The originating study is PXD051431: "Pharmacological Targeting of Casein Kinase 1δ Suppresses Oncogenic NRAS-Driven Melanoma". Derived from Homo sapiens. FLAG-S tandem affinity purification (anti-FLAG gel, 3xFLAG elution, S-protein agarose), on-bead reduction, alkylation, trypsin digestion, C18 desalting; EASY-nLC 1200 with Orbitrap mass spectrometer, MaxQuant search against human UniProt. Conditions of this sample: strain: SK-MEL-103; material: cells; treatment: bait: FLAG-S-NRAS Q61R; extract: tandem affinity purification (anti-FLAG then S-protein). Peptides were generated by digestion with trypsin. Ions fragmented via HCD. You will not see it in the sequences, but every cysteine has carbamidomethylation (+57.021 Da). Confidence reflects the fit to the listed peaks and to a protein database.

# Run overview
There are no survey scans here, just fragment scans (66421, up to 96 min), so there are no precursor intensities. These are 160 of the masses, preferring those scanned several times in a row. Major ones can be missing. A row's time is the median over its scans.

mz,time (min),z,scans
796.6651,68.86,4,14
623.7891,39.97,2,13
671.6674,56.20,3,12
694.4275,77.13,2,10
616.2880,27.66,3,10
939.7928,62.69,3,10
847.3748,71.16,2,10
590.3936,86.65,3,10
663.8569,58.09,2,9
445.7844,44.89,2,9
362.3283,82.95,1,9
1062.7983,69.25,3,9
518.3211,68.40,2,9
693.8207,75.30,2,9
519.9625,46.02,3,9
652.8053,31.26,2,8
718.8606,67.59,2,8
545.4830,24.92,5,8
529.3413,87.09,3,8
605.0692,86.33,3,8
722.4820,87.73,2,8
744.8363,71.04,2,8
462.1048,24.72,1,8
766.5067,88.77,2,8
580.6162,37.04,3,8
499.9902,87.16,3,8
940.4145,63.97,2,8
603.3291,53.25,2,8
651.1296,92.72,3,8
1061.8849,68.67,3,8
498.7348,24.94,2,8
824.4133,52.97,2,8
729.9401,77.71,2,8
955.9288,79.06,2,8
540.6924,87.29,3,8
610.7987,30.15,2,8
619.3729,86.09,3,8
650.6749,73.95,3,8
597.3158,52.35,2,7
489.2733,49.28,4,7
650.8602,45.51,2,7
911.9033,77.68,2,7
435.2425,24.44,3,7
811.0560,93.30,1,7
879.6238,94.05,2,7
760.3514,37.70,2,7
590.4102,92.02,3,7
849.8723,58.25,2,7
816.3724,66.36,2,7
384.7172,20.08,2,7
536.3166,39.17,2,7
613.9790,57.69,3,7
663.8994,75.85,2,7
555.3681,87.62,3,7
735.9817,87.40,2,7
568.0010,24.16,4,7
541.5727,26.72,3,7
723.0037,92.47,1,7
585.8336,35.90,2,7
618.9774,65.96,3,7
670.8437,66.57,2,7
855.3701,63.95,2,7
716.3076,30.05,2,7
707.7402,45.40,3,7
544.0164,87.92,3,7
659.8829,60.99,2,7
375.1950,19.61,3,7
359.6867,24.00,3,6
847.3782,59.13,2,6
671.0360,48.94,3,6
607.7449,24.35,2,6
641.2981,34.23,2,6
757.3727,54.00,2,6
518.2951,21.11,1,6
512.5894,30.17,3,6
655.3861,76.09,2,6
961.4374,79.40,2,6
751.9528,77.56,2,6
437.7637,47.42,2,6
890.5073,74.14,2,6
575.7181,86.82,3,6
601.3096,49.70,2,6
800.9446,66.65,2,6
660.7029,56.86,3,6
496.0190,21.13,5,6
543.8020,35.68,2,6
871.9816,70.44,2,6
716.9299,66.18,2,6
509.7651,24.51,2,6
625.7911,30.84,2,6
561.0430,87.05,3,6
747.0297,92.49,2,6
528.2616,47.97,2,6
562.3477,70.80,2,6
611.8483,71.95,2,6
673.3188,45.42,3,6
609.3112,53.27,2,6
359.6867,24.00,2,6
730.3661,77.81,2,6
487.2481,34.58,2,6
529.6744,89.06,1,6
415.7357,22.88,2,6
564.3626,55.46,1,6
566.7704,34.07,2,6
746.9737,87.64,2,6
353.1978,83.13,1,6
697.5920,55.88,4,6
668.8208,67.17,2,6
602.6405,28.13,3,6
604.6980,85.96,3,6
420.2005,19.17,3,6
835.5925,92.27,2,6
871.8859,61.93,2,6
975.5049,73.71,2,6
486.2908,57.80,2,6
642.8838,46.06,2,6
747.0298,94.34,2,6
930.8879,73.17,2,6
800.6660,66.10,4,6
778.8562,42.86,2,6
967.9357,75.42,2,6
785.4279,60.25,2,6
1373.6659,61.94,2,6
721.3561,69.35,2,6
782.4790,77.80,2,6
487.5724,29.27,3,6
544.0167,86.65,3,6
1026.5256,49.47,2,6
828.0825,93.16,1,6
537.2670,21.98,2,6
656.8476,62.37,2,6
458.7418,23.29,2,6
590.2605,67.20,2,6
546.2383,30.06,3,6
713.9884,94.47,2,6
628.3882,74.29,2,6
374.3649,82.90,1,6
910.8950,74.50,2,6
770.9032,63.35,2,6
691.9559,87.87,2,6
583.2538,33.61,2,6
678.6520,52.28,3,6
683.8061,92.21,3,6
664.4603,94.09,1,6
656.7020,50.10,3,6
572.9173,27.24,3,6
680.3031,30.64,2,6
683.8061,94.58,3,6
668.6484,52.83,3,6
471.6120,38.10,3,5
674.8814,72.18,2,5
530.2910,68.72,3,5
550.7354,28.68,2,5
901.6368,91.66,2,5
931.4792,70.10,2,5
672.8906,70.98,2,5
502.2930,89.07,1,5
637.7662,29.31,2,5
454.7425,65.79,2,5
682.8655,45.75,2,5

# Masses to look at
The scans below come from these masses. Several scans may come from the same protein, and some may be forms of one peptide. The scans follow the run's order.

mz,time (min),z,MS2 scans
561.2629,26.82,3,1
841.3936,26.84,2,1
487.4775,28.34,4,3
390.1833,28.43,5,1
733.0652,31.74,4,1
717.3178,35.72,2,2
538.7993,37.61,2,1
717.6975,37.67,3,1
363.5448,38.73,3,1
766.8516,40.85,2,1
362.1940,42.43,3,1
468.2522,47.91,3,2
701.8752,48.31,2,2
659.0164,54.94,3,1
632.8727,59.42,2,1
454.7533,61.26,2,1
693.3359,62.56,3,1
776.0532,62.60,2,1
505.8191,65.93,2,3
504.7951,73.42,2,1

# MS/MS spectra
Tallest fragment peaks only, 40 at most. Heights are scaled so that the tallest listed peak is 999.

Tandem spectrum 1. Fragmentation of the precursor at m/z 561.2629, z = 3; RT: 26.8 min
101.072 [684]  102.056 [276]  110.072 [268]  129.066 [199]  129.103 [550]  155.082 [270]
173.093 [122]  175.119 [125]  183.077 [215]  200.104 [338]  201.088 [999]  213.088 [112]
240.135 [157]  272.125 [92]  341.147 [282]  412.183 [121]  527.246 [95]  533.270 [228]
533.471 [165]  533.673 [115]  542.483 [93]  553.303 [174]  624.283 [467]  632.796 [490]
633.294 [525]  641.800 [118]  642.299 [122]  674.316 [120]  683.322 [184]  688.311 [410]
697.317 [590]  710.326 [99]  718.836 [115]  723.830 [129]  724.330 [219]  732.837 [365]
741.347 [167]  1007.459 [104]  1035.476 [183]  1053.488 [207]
Peptide candidates:
- EAEKLESEHPDQAQA - 0.90
From: Spectrin beta chain, non-erythrocytic 1 (SPTBN1, Q01082)
Annotated peaks:
101.072 [684](imm Q)  102.056 [276](a1)  110.072 [268](imm H)  129.066 [199](n/a)  129.103 [550](n/a)  155.082 [270](n/a)
173.093 [122](a2)  175.119 [125](n/a)  183.077 [215](b2-H2O)  200.104 [338](y2-H2O)  201.088 [999](b2)  213.088 [112](int PD)
240.135 [157](n/a)  272.125 [92](y3-NH3)  341.147 [282](int PDQ)  412.183 [121](int PDQA)  527.246 [95](b9++)  533.270 [228](n/a)
533.471 [165](n/a)  533.673 [115](n/a)  542.483 [93](n/a)  553.303 [174](b5-H2O)  624.283 [467](b11-H2O++)  632.796 [490](n/a)
633.294 [525](b11++)  641.800 [118](n/a)  642.299 [122](n/a)  674.316 [120](n/a)  683.322 [184](b6-NH3)  688.311 [410](b12-H2O++)
697.317 [590](b12++)  710.326 [99](n/a)  718.836 [115](n/a)  723.830 [129](b13-H2O++)  724.330 [219](b13-NH3++)  732.837 [365](b13++)
741.347 [167](y13++)  1007.459 [104](n/a)  1035.476 [183](b9-H2O)  1053.488 [207](b9)

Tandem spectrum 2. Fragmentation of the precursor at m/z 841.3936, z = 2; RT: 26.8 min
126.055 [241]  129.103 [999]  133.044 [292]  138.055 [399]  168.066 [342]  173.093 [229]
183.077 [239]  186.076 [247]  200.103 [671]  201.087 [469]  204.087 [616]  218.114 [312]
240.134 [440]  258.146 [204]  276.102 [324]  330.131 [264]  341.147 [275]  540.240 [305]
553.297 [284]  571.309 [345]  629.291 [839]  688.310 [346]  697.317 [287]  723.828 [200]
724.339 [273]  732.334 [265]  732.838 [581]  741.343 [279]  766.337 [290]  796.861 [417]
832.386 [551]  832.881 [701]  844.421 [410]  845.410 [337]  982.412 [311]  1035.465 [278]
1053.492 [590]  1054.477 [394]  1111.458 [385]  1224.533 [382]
The same neutral mass as scan 1, at another charge and at about the same time. Shared peaks include scan 1's b2, b9, b12++, b13++ and y13++.
Peptide candidates:
- EAEKLESEHPDQAQA - 0.99
From: Spectrin beta chain, non-erythrocytic 1 (SPTBN1, Q01082)
Annotated peaks:
126.055 [241](n/a)  129.103 [999](n/a)  133.044 [292](n/a)  138.055 [399](n/a)  168.066 [342](n/a)  173.093 [229](a2)
183.077 [239](b2-H2O)  186.076 [247](n/a)  200.103 [671](y2-H2O)  201.087 [469](b2)  204.087 [616](n/a)  218.114 [312](y2)
240.134 [440](int EK-H2O)  258.146 [204](int EK)  276.102 [324](n/a)  330.131 [264](b3)  341.147 [275](int PDQ)  540.240 [305](int PDQAQ)
553.297 [284](b5-H2O)  571.309 [345](b5)  629.291 [839](y6)  688.310 [346](b12-H2O++)  697.317 [287](b12++)  723.828 [200](b13-H2O++)
724.339 [273](n/a)  732.334 [265](y13-H2O++)  732.838 [581](b13++)  741.343 [279](y13++)  766.337 [290](y7)  796.861 [417](b14++)
832.386 [551](precursor-H2O++)  832.881 [701](precursor-NH3++)  844.421 [410](n/a)  845.410 [337](n/a)  982.412 [311](y9)  1035.465 [278](b9-H2O)
1053.492 [590](b9)  1054.477 [394](n/a)  1111.458 [385](y10)  1224.533 [382](y11)

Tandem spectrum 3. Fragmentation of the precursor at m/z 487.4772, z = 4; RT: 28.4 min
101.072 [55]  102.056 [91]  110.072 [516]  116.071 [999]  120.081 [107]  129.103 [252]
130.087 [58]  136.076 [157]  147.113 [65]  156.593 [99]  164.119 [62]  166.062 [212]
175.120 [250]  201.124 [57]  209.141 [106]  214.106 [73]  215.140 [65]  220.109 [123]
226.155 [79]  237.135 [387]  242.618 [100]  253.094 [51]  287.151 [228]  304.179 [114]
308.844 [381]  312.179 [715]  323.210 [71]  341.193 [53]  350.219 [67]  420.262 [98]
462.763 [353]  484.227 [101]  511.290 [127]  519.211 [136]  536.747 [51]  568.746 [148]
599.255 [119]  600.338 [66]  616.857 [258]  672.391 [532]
Peptide candidates:
- VHLENM(ox)GSHDIVDGN(deam)HR - 0.99
From: Spectrin beta chain, non-erythrocytic 1 (SPTBN1, Q01082) (or a close relative)
Annotated peaks:
101.072 [55](n/a)  102.056 [91](imm E)  110.072 [516](imm H)  116.071 [999](n/a)  120.081 [107](n/a)  129.103 [252](n/a)
130.087 [58](n/a)  136.076 [157](n/a)  147.113 [65](n/a)  156.593 [99](y2++)  164.119 [62](n/a)  166.062 [212](n/a)
175.120 [250](y1)  201.124 [57](n/a)  209.141 [106](a2)  214.106 [73](y3++)  215.140 [65](n/a)  220.109 [123](n/a)
226.155 [79](n/a)  237.135 [387](b2)  242.618 [100](y4++)  253.094 [51](n/a)  287.151 [228](n/a)  304.179 [114](n/a)
308.844 [381](n/a)  312.179 [715](y2)  323.210 [71](n/a)  341.193 [53](n/a)  350.219 [67](b3)  420.262 [98](n/a)
462.763 [353](n/a)  484.227 [101](y4)  511.290 [127](n/a)  519.211 [136](n/a)  536.747 [51](n/a)  568.746 [148](b10++)
599.255 [119](y5)  600.338 [66](n/a)  616.857 [258](n/a)  672.391 [532](n/a)

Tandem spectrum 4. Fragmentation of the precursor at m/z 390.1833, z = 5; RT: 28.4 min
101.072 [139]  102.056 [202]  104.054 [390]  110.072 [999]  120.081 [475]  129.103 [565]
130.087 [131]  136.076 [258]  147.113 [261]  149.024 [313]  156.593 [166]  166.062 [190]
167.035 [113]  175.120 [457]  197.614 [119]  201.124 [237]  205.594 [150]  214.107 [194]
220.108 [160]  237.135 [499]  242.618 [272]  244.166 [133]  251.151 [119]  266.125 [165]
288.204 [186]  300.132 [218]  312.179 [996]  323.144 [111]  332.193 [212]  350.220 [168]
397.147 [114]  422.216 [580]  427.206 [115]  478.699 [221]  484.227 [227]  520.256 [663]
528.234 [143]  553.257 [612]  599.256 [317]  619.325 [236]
Same neutral mass as scan 3, at another charge and at about the same time. The peaks in common include that scan's b3, y1, y2, y2++, y3++, y4, y4++ and y5.
Peptide candidates:
- VHLENM(ox)GSHDIVDGN(deam)HR - 0.90
From: Spectrin beta chain, non-erythrocytic 1 (SPTBN1, Q01082) (or a close relative)
Annotated peaks:
101.072 [139](n/a)  102.056 [202](imm E)  104.054 [390](imm M)  110.072 [999](imm H)  120.081 [475](n/a)  129.103 [565](n/a)
130.087 [131](n/a)  136.076 [258](n/a)  147.113 [261](n/a)  149.024 [313](n/a)  156.593 [166](y2++)  166.062 [190](n/a)
167.035 [113](n/a)  175.120 [457](y1)  197.614 [119](n/a)  201.124 [237](n/a)  205.594 [150](y3-NH3++)  214.107 [194](y3++)
220.108 [160](n/a)  237.135 [499](b2)  242.618 [272](y4++)  244.166 [133](n/a)  251.151 [119](int HL)  266.125 [165](n/a)
288.204 [186](n/a)  300.132 [218](y5++)  312.179 [996](y2)  323.144 [111](n/a)  332.193 [212](n/a)  350.220 [168](b3)
397.147 [114](int GSHD)  422.216 [580](n/a)  427.206 [115](y3)  478.699 [221](n/a)  484.227 [227](y4)  520.256 [663](n/a)
528.234 [143](n/a)  553.257 [612](n/a)  599.256 [317](y5)  619.325 [236](n/a)

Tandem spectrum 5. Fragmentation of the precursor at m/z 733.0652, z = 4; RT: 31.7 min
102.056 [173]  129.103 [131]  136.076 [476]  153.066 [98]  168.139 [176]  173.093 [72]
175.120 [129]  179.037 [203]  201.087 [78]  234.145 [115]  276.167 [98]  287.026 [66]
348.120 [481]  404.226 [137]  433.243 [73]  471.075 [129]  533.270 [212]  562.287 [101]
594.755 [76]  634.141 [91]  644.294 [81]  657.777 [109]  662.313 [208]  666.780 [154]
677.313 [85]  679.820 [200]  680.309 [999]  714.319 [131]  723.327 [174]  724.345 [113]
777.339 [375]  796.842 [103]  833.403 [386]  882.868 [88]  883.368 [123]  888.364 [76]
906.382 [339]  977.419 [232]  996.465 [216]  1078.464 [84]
Peptide candidates:
- KREEEEEEEGSIM(ox)N(deam)GSTAEDEEQTR - 0.95
From: Nexilin (NEXN, Q0ZGT2)
Annotated peaks:
102.056 [173](imm E)  129.103 [131](n/a)  136.076 [476](n/a)  153.066 [98](n/a)  168.139 [176](n/a)  173.093 [72](n/a)
175.120 [129](y1)  179.037 [203](n/a)  201.087 [78](n/a)  234.145 [115](n/a)  276.167 [98](y2)  287.026 [66](n/a)
348.120 [481](n/a)  404.226 [137](y3)  433.243 [73](n/a)  471.075 [129](n/a)  533.270 [212](y4)  562.287 [101](n/a)
594.755 [76](b9++)  634.141 [91](n/a)  644.294 [81](n/a)  657.777 [109](b11-H2O++)  662.313 [208](y5)  666.780 [154](b11++)
677.313 [85](n/a)  679.820 [200](n/a)  680.309 [999](n/a)  714.319 [131](b12-H2O++)  723.327 [174](b12++)  724.345 [113](n/a)
777.339 [375](y6)  796.842 [103](b13++)  833.403 [386](n/a)  882.868 [88](b15++)  883.368 [123](b15++ 13C)  888.364 [76](y7-H2O)
906.382 [339](y7)  977.419 [232](y8)  996.465 [216](n/a)  1078.464 [84](y9)

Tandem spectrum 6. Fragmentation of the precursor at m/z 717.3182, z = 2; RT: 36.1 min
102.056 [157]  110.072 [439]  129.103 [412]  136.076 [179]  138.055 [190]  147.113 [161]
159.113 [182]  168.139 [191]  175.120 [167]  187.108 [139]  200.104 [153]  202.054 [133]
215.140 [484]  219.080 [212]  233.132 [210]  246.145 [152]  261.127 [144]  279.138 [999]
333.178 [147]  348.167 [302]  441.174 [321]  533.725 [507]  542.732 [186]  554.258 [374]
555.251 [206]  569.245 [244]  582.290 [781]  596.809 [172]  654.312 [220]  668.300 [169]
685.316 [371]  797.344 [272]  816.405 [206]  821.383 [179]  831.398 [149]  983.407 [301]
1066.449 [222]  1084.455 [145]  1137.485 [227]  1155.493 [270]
Peptide candidates:
- SSEHINEGETAM(ox)L - 0.99
From: Basigin (BSG, P35613)
Annotated peaks:
102.056 [157](imm E)  110.072 [439](imm H)  129.103 [412](n/a)  136.076 [179](n/a)  138.055 [190](n/a)  147.113 [161](n/a)
159.113 [182](n/a)  168.139 [191](n/a)  175.120 [167](n/a)  187.108 [139](n/a)  200.104 [153](n/a)  202.054 [133](n/a)
215.140 [484](y2-CH4SO)  219.080 [212](int AM(ox))  233.132 [210](n/a)  246.145 [152](n/a)  261.127 [144](y2-H2O)  279.138 [999](y2)
333.178 [147](n/a)  348.167 [302](n/a)  441.174 [321](b4)  533.725 [507](b10-H2O++)  542.732 [186](b10++)  554.258 [374](b5)
555.251 [206](n/a)  569.245 [244](b11-H2O++)  582.290 [781](n/a)  596.809 [172](n/a)  654.312 [220](n/a)  668.300 [169](b6)
685.316 [371](precursor-CH4SO++)  797.344 [272](b7)  816.405 [206](n/a)  821.383 [179](n/a)  831.398 [149](n/a)  983.407 [301](b9)
1066.449 [222](b10-H2O)  1084.455 [145](b10)  1137.485 [227](b11-H2O)  1155.493 [270](b11)

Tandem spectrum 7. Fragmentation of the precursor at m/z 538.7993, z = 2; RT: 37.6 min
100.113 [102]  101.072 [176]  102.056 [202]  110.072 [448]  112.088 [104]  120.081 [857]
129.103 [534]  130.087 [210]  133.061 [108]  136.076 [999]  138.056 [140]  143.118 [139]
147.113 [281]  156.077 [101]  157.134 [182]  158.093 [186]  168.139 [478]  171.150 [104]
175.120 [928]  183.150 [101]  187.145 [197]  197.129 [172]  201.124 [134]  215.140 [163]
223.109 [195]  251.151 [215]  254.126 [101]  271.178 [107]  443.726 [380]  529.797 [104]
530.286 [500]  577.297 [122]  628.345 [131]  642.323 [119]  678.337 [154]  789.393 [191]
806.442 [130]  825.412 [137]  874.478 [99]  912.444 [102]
Peptide candidates:
- NREELFLR - 0.99
From: Phospholipid-transporting ATPase IG (ATP11C, Q8NB49)
Annotated peaks:
100.113 [102](n/a)  101.072 [176](n/a)  102.056 [202](imm E)  110.072 [448](n/a)  112.088 [104](imm R-NH3)  120.081 [857](imm F)
129.103 [534](n/a)  130.087 [210](n/a)  133.061 [108](n/a)  136.076 [999](n/a)  138.056 [140](n/a)  143.118 [139](n/a)
147.113 [281](n/a)  156.077 [101](n/a)  157.134 [182](n/a)  158.093 [186](y1-NH3)  168.139 [478](n/a)  171.150 [104](n/a)
175.120 [928](y1)  183.150 [101](n/a)  187.145 [197](n/a)  197.129 [172](n/a)  201.124 [134](n/a)  215.140 [163](n/a)
223.109 [195](n/a)  251.151 [215](n/a)  254.126 [101](b2-NH3)  271.178 [107](y2-NH3)  443.726 [380](n/a)  529.797 [104](precursor-H2O++)
530.286 [500](precursor-NH3++)  577.297 [122](n/a)  628.345 [131](n/a)  642.323 [119](b5)  678.337 [154](n/a)  789.393 [191](b6)
806.442 [130](y6)  825.412 [137](n/a)  874.478 [99](n/a)  912.444 [102](n/a)

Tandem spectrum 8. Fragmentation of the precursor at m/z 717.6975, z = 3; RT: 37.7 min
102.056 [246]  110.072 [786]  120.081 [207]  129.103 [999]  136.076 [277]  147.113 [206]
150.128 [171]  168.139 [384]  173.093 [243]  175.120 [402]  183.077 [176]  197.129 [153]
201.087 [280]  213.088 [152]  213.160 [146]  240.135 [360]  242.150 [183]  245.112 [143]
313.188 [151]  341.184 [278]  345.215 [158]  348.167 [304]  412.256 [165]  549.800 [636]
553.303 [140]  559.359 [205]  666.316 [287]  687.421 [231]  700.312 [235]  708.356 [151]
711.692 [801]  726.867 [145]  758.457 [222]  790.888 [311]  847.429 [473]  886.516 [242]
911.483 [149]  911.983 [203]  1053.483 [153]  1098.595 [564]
Relative to scan 2, the neutral mass is about 469.30 Da heavier. The peaks in common include scan 2's b2 and b9. Moved by the same mass: scan 2's y2 to 687.421 (y6 here), y6 to 1098.595 (y10 here).
Peptide candidates:
- EAEKLESEHPDQAQAILSR - 0.99
From: Spectrin beta chain, non-erythrocytic 1 (SPTBN1, Q01082)
Annotated peaks:
102.056 [246](a1)  110.072 [786](imm H)  120.081 [207](n/a)  129.103 [999](n/a)  136.076 [277](n/a)  147.113 [206](n/a)
150.128 [171](n/a)  168.139 [384](n/a)  173.093 [243](a2)  175.120 [402](y1)  183.077 [176](b2-H2O)  197.129 [153](n/a)
201.087 [280](b2)  213.088 [152](int PD)  213.160 [146](n/a)  240.135 [360](n/a)  242.150 [183](n/a)  245.112 [143](n/a)
313.188 [151](int QAI)  341.184 [278](n/a)  345.215 [158](n/a)  348.167 [304](n/a)  412.256 [165](n/a)  549.800 [636](y10++)
553.303 [140](b5-H2O)  559.359 [205](y5)  666.316 [287](n/a)  687.421 [231](y6)  700.312 [235](n/a)  708.356 [151](n/a)
711.692 [801](precursor-H2O+++)  726.867 [145](n/a)  758.457 [222](y7)  790.888 [311](y14++)  847.429 [473](y15++)  886.516 [242](y8)
911.483 [149](y16++)  911.983 [203](y16++ 13C)  1053.483 [153](b9)  1098.595 [564](y10)

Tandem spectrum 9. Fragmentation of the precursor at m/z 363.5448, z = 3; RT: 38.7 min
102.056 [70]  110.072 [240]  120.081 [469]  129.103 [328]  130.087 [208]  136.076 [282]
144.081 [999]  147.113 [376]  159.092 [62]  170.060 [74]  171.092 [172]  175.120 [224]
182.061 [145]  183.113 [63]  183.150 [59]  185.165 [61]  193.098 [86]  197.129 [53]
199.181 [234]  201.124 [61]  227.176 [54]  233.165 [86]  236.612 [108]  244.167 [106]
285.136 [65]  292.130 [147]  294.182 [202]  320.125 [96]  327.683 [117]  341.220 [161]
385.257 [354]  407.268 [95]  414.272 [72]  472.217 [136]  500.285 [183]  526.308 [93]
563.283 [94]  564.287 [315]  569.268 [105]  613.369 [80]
Peptide candidates:
- DPKNNILFK - 0.80
- another sequence or form - 0.20
From: PHD finger protein 3 (PHF3, Q92576), if the peptide is right
Annotated peaks:
102.056 [70](n/a)  110.072 [240](n/a)  120.081 [469](imm F)  129.103 [328](y1-H2O)  130.087 [208](y1-NH3)  136.076 [282](n/a)
144.081 [999](n/a)  147.113 [376](y1)  159.092 [62](n/a)  170.060 [74](n/a)  171.092 [172](b3++)  175.120 [224](n/a)
182.061 [145](n/a)  183.113 [63](n/a)  183.150 [59](n/a)  185.165 [61](n/a)  193.098 [86](n/a)  197.129 [53](n/a)
199.181 [234](n/a)  201.124 [61](n/a)  227.176 [54](n/a)  233.165 [86](n/a)  236.612 [108](n/a)  244.167 [106](n/a)
285.136 [65](b5++)  292.130 [147](n/a)  294.182 [202](y2)  320.125 [96](n/a)  327.683 [117](n/a)  341.220 [161](int NIL)
385.257 [354](n/a)  407.268 [95](y3)  414.272 [72](n/a)  472.217 [136](n/a)  500.285 [183](n/a)  526.308 [93](n/a)
563.283 [94](n/a)  564.287 [315](n/a)  569.268 [105](b5)  613.369 [80](n/a)

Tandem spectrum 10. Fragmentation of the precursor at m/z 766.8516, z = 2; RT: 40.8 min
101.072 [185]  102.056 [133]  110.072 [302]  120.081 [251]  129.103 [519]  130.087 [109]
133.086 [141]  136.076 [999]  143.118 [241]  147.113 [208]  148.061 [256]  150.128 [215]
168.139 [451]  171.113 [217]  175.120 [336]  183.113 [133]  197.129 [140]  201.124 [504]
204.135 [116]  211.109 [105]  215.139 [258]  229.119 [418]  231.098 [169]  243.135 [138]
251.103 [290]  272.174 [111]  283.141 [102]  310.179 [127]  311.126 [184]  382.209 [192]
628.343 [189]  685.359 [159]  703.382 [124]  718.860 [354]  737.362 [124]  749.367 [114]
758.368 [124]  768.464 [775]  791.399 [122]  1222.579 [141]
Peptide candidates:
- EVVAGSHELGQDYE - 0.50
- another sequence or form - 0.50
From: Spectrin beta chain, non-erythrocytic 1 (SPTBN1, Q01082), if the peptide is right
Annotated peaks:
101.072 [185](imm Q)  102.056 [133](a1)  110.072 [302](imm H)  120.081 [251](n/a)  129.103 [519](n/a)  130.087 [109](n/a)
133.086 [141](n/a)  136.076 [999](imm Y)  143.118 [241](n/a)  147.113 [208](n/a)  148.061 [256](y1)  150.128 [215](n/a)
168.139 [451](n/a)  171.113 [217](n/a)  175.120 [336](n/a)  183.113 [133](n/a)  197.129 [140](n/a)  201.124 [504](a2)
204.135 [116](n/a)  211.109 [105](b2-H2O)  215.139 [258](n/a)  229.119 [418](b2)  231.098 [169](n/a)  243.135 [138](n/a)
251.103 [290](n/a)  272.174 [111](n/a)  283.141 [102](n/a)  310.179 [127](b3-H2O)  311.126 [184](y2)  382.209 [192](n/a)
628.343 [189](n/a)  685.359 [159](n/a)  703.382 [124](n/a)  718.860 [354](n/a)  737.362 [124](n/a)  749.367 [114](n/a)
758.368 [124](n/a)  768.464 [775](n/a)  791.399 [122](n/a)  1222.579 [141](b12)

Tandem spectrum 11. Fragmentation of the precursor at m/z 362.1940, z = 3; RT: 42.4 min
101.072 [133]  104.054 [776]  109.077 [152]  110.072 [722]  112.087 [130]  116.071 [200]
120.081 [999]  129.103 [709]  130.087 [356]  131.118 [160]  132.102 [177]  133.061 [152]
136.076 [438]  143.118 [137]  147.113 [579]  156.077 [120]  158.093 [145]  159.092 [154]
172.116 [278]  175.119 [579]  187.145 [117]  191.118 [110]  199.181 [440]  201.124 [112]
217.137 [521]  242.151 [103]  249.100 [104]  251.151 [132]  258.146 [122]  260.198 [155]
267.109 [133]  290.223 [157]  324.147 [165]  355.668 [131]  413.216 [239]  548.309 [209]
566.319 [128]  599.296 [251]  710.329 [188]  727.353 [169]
Peptide candidates:
- MLLQWHEK - 0.99
From: Actin-related protein 2/3 complex subunit 5 (ARPC5, O15511)
Annotated peaks:
101.072 [133](imm Q)  104.054 [776](imm M)  109.077 [152](n/a)  110.072 [722](imm H)  112.087 [130](n/a)  116.071 [200](n/a)
120.081 [999](n/a)  129.103 [709](y1-H2O)  130.087 [356](y1-NH3)  131.118 [160](n/a)  132.102 [177](n/a)  133.061 [152](n/a)
136.076 [438](n/a)  143.118 [137](n/a)  147.113 [579](y1)  156.077 [120](n/a)  158.093 [145](n/a)  159.092 [154](imm W)
172.116 [278](n/a)  175.119 [579](n/a)  187.145 [117](n/a)  191.118 [110](n/a)  199.181 [440](n/a)  201.124 [112](n/a)
217.137 [521](a2)  242.151 [103](n/a)  249.100 [104](n/a)  251.151 [132](n/a)  258.146 [122](y2-H2O)  260.198 [155](n/a)
267.109 [133](n/a)  290.223 [157](n/a)  324.147 [165](n/a)  355.668 [131](y5-NH3++)  413.216 [239](y3)  548.309 [209](n/a)
566.319 [128](n/a)  599.296 [251](y4)  710.329 [188](y5-NH3)  727.353 [169](y5)

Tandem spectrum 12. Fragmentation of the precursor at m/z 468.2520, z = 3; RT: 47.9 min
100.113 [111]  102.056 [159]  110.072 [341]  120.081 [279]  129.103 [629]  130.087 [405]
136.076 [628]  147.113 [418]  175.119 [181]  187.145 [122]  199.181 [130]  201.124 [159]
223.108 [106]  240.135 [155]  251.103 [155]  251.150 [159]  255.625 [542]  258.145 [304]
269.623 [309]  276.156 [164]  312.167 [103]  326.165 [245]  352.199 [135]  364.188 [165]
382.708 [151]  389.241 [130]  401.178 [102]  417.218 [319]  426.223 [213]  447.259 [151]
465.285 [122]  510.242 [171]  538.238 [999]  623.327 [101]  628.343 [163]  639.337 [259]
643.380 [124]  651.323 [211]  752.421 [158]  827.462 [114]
Peptide candidates:
- YMKDLISYLEK - 0.99
From: Rho GTPase-activating protein 45 (ARHGAP45, Q92619)
Annotated peaks:
100.113 [111](n/a)  102.056 [159](imm E)  110.072 [341](n/a)  120.081 [279](n/a)  129.103 [629](y1-H2O)  130.087 [405](y1-NH3)
136.076 [628](imm Y)  147.113 [418](y1)  175.119 [181](n/a)  187.145 [122](n/a)  199.181 [130](n/a)  201.124 [159](int IS)
223.108 [106](int SY-CO)  240.135 [155](n/a)  251.103 [155](int SY)  251.150 [159](n/a)  255.625 [542](n/a)  258.145 [304](y2-H2O)
269.623 [309](b4++)  276.156 [164](y2)  312.167 [103](n/a)  326.165 [245](b5++)  352.199 [135](n/a)  364.188 [165](int ISY)
382.708 [151](b6++)  389.241 [130](y3)  401.178 [102](n/a)  417.218 [319](b7-H2O++)  426.223 [213](b7++)  447.259 [151](n/a)
465.285 [122](n/a)  510.242 [171](a4)  538.238 [999](b4)  623.327 [101](a5)  628.343 [163](n/a)  639.337 [259](y5)
643.380 [124](n/a)  651.323 [211](b5)  752.421 [158](y6)  827.462 [114](n/a)

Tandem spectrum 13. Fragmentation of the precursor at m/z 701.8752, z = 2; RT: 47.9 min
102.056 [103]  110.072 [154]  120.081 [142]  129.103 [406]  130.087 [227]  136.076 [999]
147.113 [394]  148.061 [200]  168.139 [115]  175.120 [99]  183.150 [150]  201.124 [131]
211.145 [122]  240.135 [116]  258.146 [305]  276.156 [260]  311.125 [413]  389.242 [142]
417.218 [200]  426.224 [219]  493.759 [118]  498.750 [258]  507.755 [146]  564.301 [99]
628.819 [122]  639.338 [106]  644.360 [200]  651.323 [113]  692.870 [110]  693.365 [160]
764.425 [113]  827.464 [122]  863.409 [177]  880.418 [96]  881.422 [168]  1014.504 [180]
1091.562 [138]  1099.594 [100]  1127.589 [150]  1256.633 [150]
The same neutral mass as scan 12, in a different charge state and at about the same time. Shared peaks include scan 12's b5, b7++, y1, y2, y3 and y5.
Peptide candidates:
- YMKDLISYLEK - 0.99
From: Rho GTPase-activating protein 45 (ARHGAP45, Q92619)
Annotated peaks:
102.056 [103](imm E)  110.072 [154](n/a)  120.081 [142](n/a)  129.103 [406](y1-H2O)  130.087 [227](y1-NH3)  136.076 [999](imm Y)
147.113 [394](y1)  148.061 [200](n/a)  168.139 [115](n/a)  175.120 [99](n/a)  183.150 [150](n/a)  201.124 [131](int IS)
211.145 [122](n/a)  240.135 [116](n/a)  258.146 [305](y2-H2O)  276.156 [260](y2)  311.125 [413](n/a)  389.242 [142](y3)
417.218 [200](b7-H2O++)  426.224 [219](b7++)  493.759 [118](n/a)  498.750 [258](b8-H2O++)  507.755 [146](b8++)  564.301 [99](b9++)
628.819 [122](b10++)  639.338 [106](y5)  644.360 [200](n/a)  651.323 [113](b5)  692.870 [110](precursor-H2O++)  693.365 [160](precursor-NH3++)
764.425 [113](n/a)  827.464 [122](n/a)  863.409 [177](n/a)  880.418 [96](n/a)  881.422 [168](n/a)  1014.504 [180](b8)
1091.562 [138](n/a)  1099.594 [100](a9)  1127.589 [150](b9)  1256.633 [150](b10)

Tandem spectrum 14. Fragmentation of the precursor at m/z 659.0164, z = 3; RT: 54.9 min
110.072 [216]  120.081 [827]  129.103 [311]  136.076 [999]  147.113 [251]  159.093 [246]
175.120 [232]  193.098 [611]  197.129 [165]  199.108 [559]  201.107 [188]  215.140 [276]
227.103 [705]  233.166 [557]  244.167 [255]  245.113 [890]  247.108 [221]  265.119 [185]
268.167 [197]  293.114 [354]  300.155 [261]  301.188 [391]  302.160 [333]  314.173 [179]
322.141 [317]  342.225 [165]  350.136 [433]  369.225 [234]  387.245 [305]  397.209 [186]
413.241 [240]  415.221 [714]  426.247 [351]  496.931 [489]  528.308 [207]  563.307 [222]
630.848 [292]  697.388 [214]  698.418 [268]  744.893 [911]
Peptide candidates:
- FLPEPMGTANIQLHGPPR - 0.90
From: Basigin (BSG, P35613)
Annotated peaks:
110.072 [216](imm H)  120.081 [827](imm F)  129.103 [311](n/a)  136.076 [999](n/a)  147.113 [251](n/a)  159.093 [246](n/a)
175.120 [232](y1)  193.098 [611](n/a)  197.129 [165](n/a)  199.108 [559](n/a)  201.107 [188](n/a)  215.140 [276](n/a)
227.103 [705](n/a)  233.166 [557](a2)  244.167 [255](n/a)  245.113 [890](n/a)  247.108 [221](n/a)  265.119 [185](n/a)
268.167 [197](n/a)  293.114 [354](n/a)  300.155 [261](n/a)  301.188 [391](n/a)  302.160 [333](n/a)  314.173 [179](n/a)
322.141 [317](n/a)  342.225 [165](n/a)  350.136 [433](n/a)  369.225 [234](y3)  387.245 [305](n/a)  397.209 [186](n/a)
413.241 [240](n/a)  415.221 [714](n/a)  426.247 [351](y4)  496.931 [489](n/a)  528.308 [207](n/a)  563.307 [222](y5)
630.848 [292](y12++)  697.388 [214](n/a)  698.418 [268](n/a)  744.893 [911](y14++)

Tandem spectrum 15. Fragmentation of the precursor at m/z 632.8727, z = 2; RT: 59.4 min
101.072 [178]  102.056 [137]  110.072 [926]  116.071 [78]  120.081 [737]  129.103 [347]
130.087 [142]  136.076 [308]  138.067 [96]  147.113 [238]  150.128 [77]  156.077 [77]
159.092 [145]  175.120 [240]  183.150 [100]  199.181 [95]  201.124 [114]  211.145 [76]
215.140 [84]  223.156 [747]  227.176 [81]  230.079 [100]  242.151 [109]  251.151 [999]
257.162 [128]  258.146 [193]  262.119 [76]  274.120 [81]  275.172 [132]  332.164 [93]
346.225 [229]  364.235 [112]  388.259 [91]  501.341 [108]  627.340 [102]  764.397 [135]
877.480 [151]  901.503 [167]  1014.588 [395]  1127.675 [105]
Peptide candidates:
- HLLGVEDLLQK - 0.99
From: Spectrin beta chain, non-erythrocytic 1 (SPTBN1, Q01082)
Annotated peaks:
101.072 [178](imm Q)  102.056 [137](imm E)  110.072 [926](imm H)  116.071 [78](n/a)  120.081 [737](n/a)  129.103 [347](y1-H2O)
130.087 [142](y1-NH3)  136.076 [308](n/a)  138.067 [96](n/a)  147.113 [238](y1)  150.128 [77](n/a)  156.077 [77](n/a)
159.092 [145](n/a)  175.120 [240](n/a)  183.150 [100](n/a)  199.181 [95](int LL-CO)  201.124 [114](n/a)  211.145 [76](n/a)
215.140 [84](n/a)  223.156 [747](a2)  227.176 [81](int LL)  230.079 [100](n/a)  242.151 [109](int LQ)  251.151 [999](b2)
257.162 [128](y2-H2O)  258.146 [193](y2-NH3)  262.119 [76](n/a)  274.120 [81](n/a)  275.172 [132](y2)  332.164 [93](n/a)
346.225 [229](b3-H2O)  364.235 [112](b3)  388.259 [91](y3)  501.341 [108](y4)  627.340 [102](n/a)  764.397 [135](b7)
877.480 [151](b8)  901.503 [167](y8)  1014.588 [395](y9)  1127.675 [105](y10)

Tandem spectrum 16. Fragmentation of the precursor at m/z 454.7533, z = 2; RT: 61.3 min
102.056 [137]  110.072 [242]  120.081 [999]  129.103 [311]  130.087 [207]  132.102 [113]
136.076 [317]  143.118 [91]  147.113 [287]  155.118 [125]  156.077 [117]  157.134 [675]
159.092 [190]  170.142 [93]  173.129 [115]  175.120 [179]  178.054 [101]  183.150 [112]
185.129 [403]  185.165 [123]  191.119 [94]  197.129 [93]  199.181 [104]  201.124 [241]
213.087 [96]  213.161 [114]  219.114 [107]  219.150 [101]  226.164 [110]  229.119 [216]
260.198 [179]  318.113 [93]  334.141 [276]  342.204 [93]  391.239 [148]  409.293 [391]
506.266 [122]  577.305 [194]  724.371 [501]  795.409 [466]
Peptide candidates:
- IAFADMLK - 0.99
From: Tropomodulin-2 (TMOD2, Q9NZR1)
Annotated peaks:
102.056 [137](n/a)  110.072 [242](n/a)  120.081 [999](imm F)  129.103 [311](y1-H2O)  130.087 [207](y1-NH3)  132.102 [113](n/a)
136.076 [317](n/a)  143.118 [91](n/a)  147.113 [287](y1)  155.118 [125](n/a)  156.077 [117](n/a)  157.134 [675](a2)
159.092 [190](n/a)  170.142 [93](n/a)  173.129 [115](n/a)  175.120 [179](n/a)  178.054 [101](n/a)  183.150 [112](n/a)
185.129 [403](b2)  185.165 [123](n/a)  191.119 [94](int AF-CO)  197.129 [93](n/a)  199.181 [104](n/a)  201.124 [241](n/a)
213.087 [96](n/a)  213.161 [114](n/a)  219.114 [107](int AF)  219.150 [101](n/a)  226.164 [110](n/a)  229.119 [216](n/a)
260.198 [179](y2)  318.113 [93](int ADM)  334.141 [276](int FAD)  342.204 [93](n/a)  391.239 [148](y3)  409.293 [391](n/a)
506.266 [122](y4)  577.305 [194](y5)  724.371 [501](y6)  795.409 [466](y7)

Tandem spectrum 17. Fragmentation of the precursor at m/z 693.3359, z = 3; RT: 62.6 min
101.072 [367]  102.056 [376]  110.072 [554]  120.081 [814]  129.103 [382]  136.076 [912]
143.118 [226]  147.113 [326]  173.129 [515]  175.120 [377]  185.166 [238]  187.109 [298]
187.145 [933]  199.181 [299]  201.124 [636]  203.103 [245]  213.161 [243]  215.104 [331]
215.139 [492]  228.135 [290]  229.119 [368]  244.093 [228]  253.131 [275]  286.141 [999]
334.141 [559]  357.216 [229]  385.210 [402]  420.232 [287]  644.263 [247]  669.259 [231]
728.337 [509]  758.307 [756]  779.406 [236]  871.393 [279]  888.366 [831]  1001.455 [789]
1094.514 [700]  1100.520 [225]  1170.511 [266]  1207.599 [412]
Peptide candidates:
- VDTVNHLADELINSGHSDAA - 0.90
From: Spectrin beta chain, non-erythrocytic 1 (SPTBN1, Q01082)
Annotated peaks:
101.072 [367](n/a)  102.056 [376](imm E)  110.072 [554](imm H)  120.081 [814](n/a)  129.103 [382](n/a)  136.076 [912](n/a)
143.118 [226](n/a)  147.113 [326](n/a)  173.129 [515](n/a)  175.120 [377](n/a)  185.166 [238](n/a)  187.109 [298](a2)
187.145 [933](n/a)  199.181 [299](n/a)  201.124 [636](n/a)  203.103 [245](n/a)  213.161 [243](n/a)  215.104 [331](b2)
215.139 [492](n/a)  228.135 [290](n/a)  229.119 [368](n/a)  244.093 [228](n/a)  253.131 [275](n/a)  286.141 [999](n/a)
334.141 [559](n/a)  357.216 [229](n/a)  385.210 [402](n/a)  420.232 [287](n/a)  644.263 [247](y7)  669.259 [231](n/a)
728.337 [509](n/a)  758.307 [756](y8)  779.406 [236](b7)  871.393 [279](y9)  888.366 [831](n/a)  1001.455 [789](n/a)
1094.514 [700](b10)  1100.520 [225](n/a)  1170.511 [266](n/a)  1207.599 [412](b11)

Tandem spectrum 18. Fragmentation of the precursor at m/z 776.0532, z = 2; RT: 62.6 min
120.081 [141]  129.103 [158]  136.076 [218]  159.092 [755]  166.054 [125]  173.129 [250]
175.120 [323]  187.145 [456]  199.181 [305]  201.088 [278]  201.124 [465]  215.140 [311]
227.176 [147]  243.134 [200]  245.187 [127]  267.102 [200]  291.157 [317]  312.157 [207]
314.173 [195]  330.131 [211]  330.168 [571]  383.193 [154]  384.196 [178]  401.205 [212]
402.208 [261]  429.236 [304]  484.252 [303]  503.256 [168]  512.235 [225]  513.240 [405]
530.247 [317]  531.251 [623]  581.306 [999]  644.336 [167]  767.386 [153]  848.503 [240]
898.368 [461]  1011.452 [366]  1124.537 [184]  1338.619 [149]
Peptide candidates: none found
Part of the spectrum fits: ITDVIIGFQACCR (2+), giving y1 175.120, b2 215.140, b3 330.168, b4 429.236, y7 898.368, y8 1011.452, y9 1124.537

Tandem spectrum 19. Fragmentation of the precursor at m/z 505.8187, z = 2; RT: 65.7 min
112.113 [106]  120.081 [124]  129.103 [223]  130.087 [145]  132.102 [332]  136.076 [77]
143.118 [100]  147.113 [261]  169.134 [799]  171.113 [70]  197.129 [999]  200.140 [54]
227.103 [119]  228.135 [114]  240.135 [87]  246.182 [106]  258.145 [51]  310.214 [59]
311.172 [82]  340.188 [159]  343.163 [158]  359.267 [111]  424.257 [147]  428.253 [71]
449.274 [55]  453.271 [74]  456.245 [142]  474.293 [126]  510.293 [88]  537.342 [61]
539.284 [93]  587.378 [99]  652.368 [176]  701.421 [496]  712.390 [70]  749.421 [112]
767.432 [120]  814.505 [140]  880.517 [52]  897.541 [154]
Peptide candidates: no confident match

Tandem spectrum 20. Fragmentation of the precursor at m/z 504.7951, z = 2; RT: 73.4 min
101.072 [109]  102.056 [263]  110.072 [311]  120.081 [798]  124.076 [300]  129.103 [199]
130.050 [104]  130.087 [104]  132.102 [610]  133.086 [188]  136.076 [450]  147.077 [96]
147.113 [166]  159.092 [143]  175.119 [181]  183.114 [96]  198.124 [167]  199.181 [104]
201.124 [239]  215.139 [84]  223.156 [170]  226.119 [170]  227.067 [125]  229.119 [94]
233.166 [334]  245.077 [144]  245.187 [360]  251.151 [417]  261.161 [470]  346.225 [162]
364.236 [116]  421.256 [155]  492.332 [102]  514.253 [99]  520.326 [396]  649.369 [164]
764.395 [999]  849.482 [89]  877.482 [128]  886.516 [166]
Compared with scan 15, the neutral mass is about 256.16 Da lighter. The peaks in common include scan 15's b2, b3, b7 and b8. Moved by the same mass: scan 15's y3 to 132.102 (y1 here), y4 to 245.187 (y2 here).
Peptide candidates:
- HLLGVEDLL - 0.99
From: Spectrin beta chain, non-erythrocytic 1 (SPTBN1, Q01082)
Annotated peaks:
101.072 [109](n/a)  102.056 [263](imm E)  110.072 [311](imm H)  120.081 [798](n/a)  124.076 [300](n/a)  129.103 [199](n/a)
130.050 [104](n/a)  130.087 [104](n/a)  132.102 [610](y1)  133.086 [188](n/a)  136.076 [450](n/a)  147.077 [96](n/a)
147.113 [166](n/a)  159.092 [143](n/a)  175.119 [181](n/a)  183.114 [96](n/a)  198.124 [167](n/a)  199.181 [104](n/a)
201.124 [239](int VE-CO)  215.139 [84](n/a)  223.156 [170](a2)  226.119 [170](n/a)  227.067 [125](int ED-H2O)  229.119 [94](int VE)
233.166 [334](n/a)  245.077 [144](int ED)  245.187 [360](y2)  251.151 [417](b2)  261.161 [470](n/a)  346.225 [162](b3-H2O)
364.236 [116](b3)  421.256 [155](b4)  492.332 [102](a5)  514.253 [99](n/a)  520.326 [396](b5)  649.369 [164](b6)
764.395 [999](b7)  849.482 [89](a8)  877.482 [128](b8)  886.516 [166](n/a)

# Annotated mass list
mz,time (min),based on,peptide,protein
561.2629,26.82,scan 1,EAEKLESEHPDQAQA,SPTBN1
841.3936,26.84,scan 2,EAEKLESEHPDQAQA,SPTBN1
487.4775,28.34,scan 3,VHLENM(ox)GSHDIVDGN(deam)HR,SPTBN1 (or a close relative)
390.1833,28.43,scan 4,VHLENM(ox)GSHDIVDGN(deam)HR,SPTBN1 (or a close relative)
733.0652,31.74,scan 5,KREEEEEEEGSIM(ox)N(deam)GSTAEDEEQTR,NEXN
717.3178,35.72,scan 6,SSEHINEGETAM(ox)L,BSG
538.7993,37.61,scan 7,NREELFLR,ATP11C
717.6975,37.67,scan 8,EAEKLESEHPDQAQAILSR,SPTBN1
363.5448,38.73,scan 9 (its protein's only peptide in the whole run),DPKNNILFK (uncertain),"PHF3, if the peptide is right (rests on one peptide)"
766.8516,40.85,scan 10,EVVAGSHELGQDYE (only a guess),"SPTBN1, if the peptide is right"
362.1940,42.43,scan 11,MLLQWHEK,ARPC5
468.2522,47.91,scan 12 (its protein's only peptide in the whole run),YMKDLISYLEK,ARHGAP45 (rests on one peptide)
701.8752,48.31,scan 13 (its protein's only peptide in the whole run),YMKDLISYLEK,ARHGAP45 (rests on one peptide)
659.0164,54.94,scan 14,FLPEPMGTANIQLHGPPR,BSG
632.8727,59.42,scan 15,HLLGVEDLLQK,SPTBN1
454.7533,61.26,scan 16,IAFADMLK,TMOD2
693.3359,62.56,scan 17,VDTVNHLADELINSGHSDAA,SPTBN1
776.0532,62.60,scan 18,unknown,-
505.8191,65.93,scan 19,unknown,-
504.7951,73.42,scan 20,HLLGVEDLL,SPTBN1

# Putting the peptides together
- Scans 1, 2, 3, 4, 8, 15, 17 and 20: 6 peptides of Spectrin beta chain, non-erythrocytic 1 (SPTBN1, Q01082). These scans cover residues 128-144, 559-569, 1018-1036 and 1755-1774 of its 2364 residues. 1 of the peptides could also come from a close relative. Scan 10 may belong here too.
- Scans 6 and 14: 2 peptides of Basigin (BSG, P35613). These scans cover residues 205-222 and 228-240 of its 385 residues.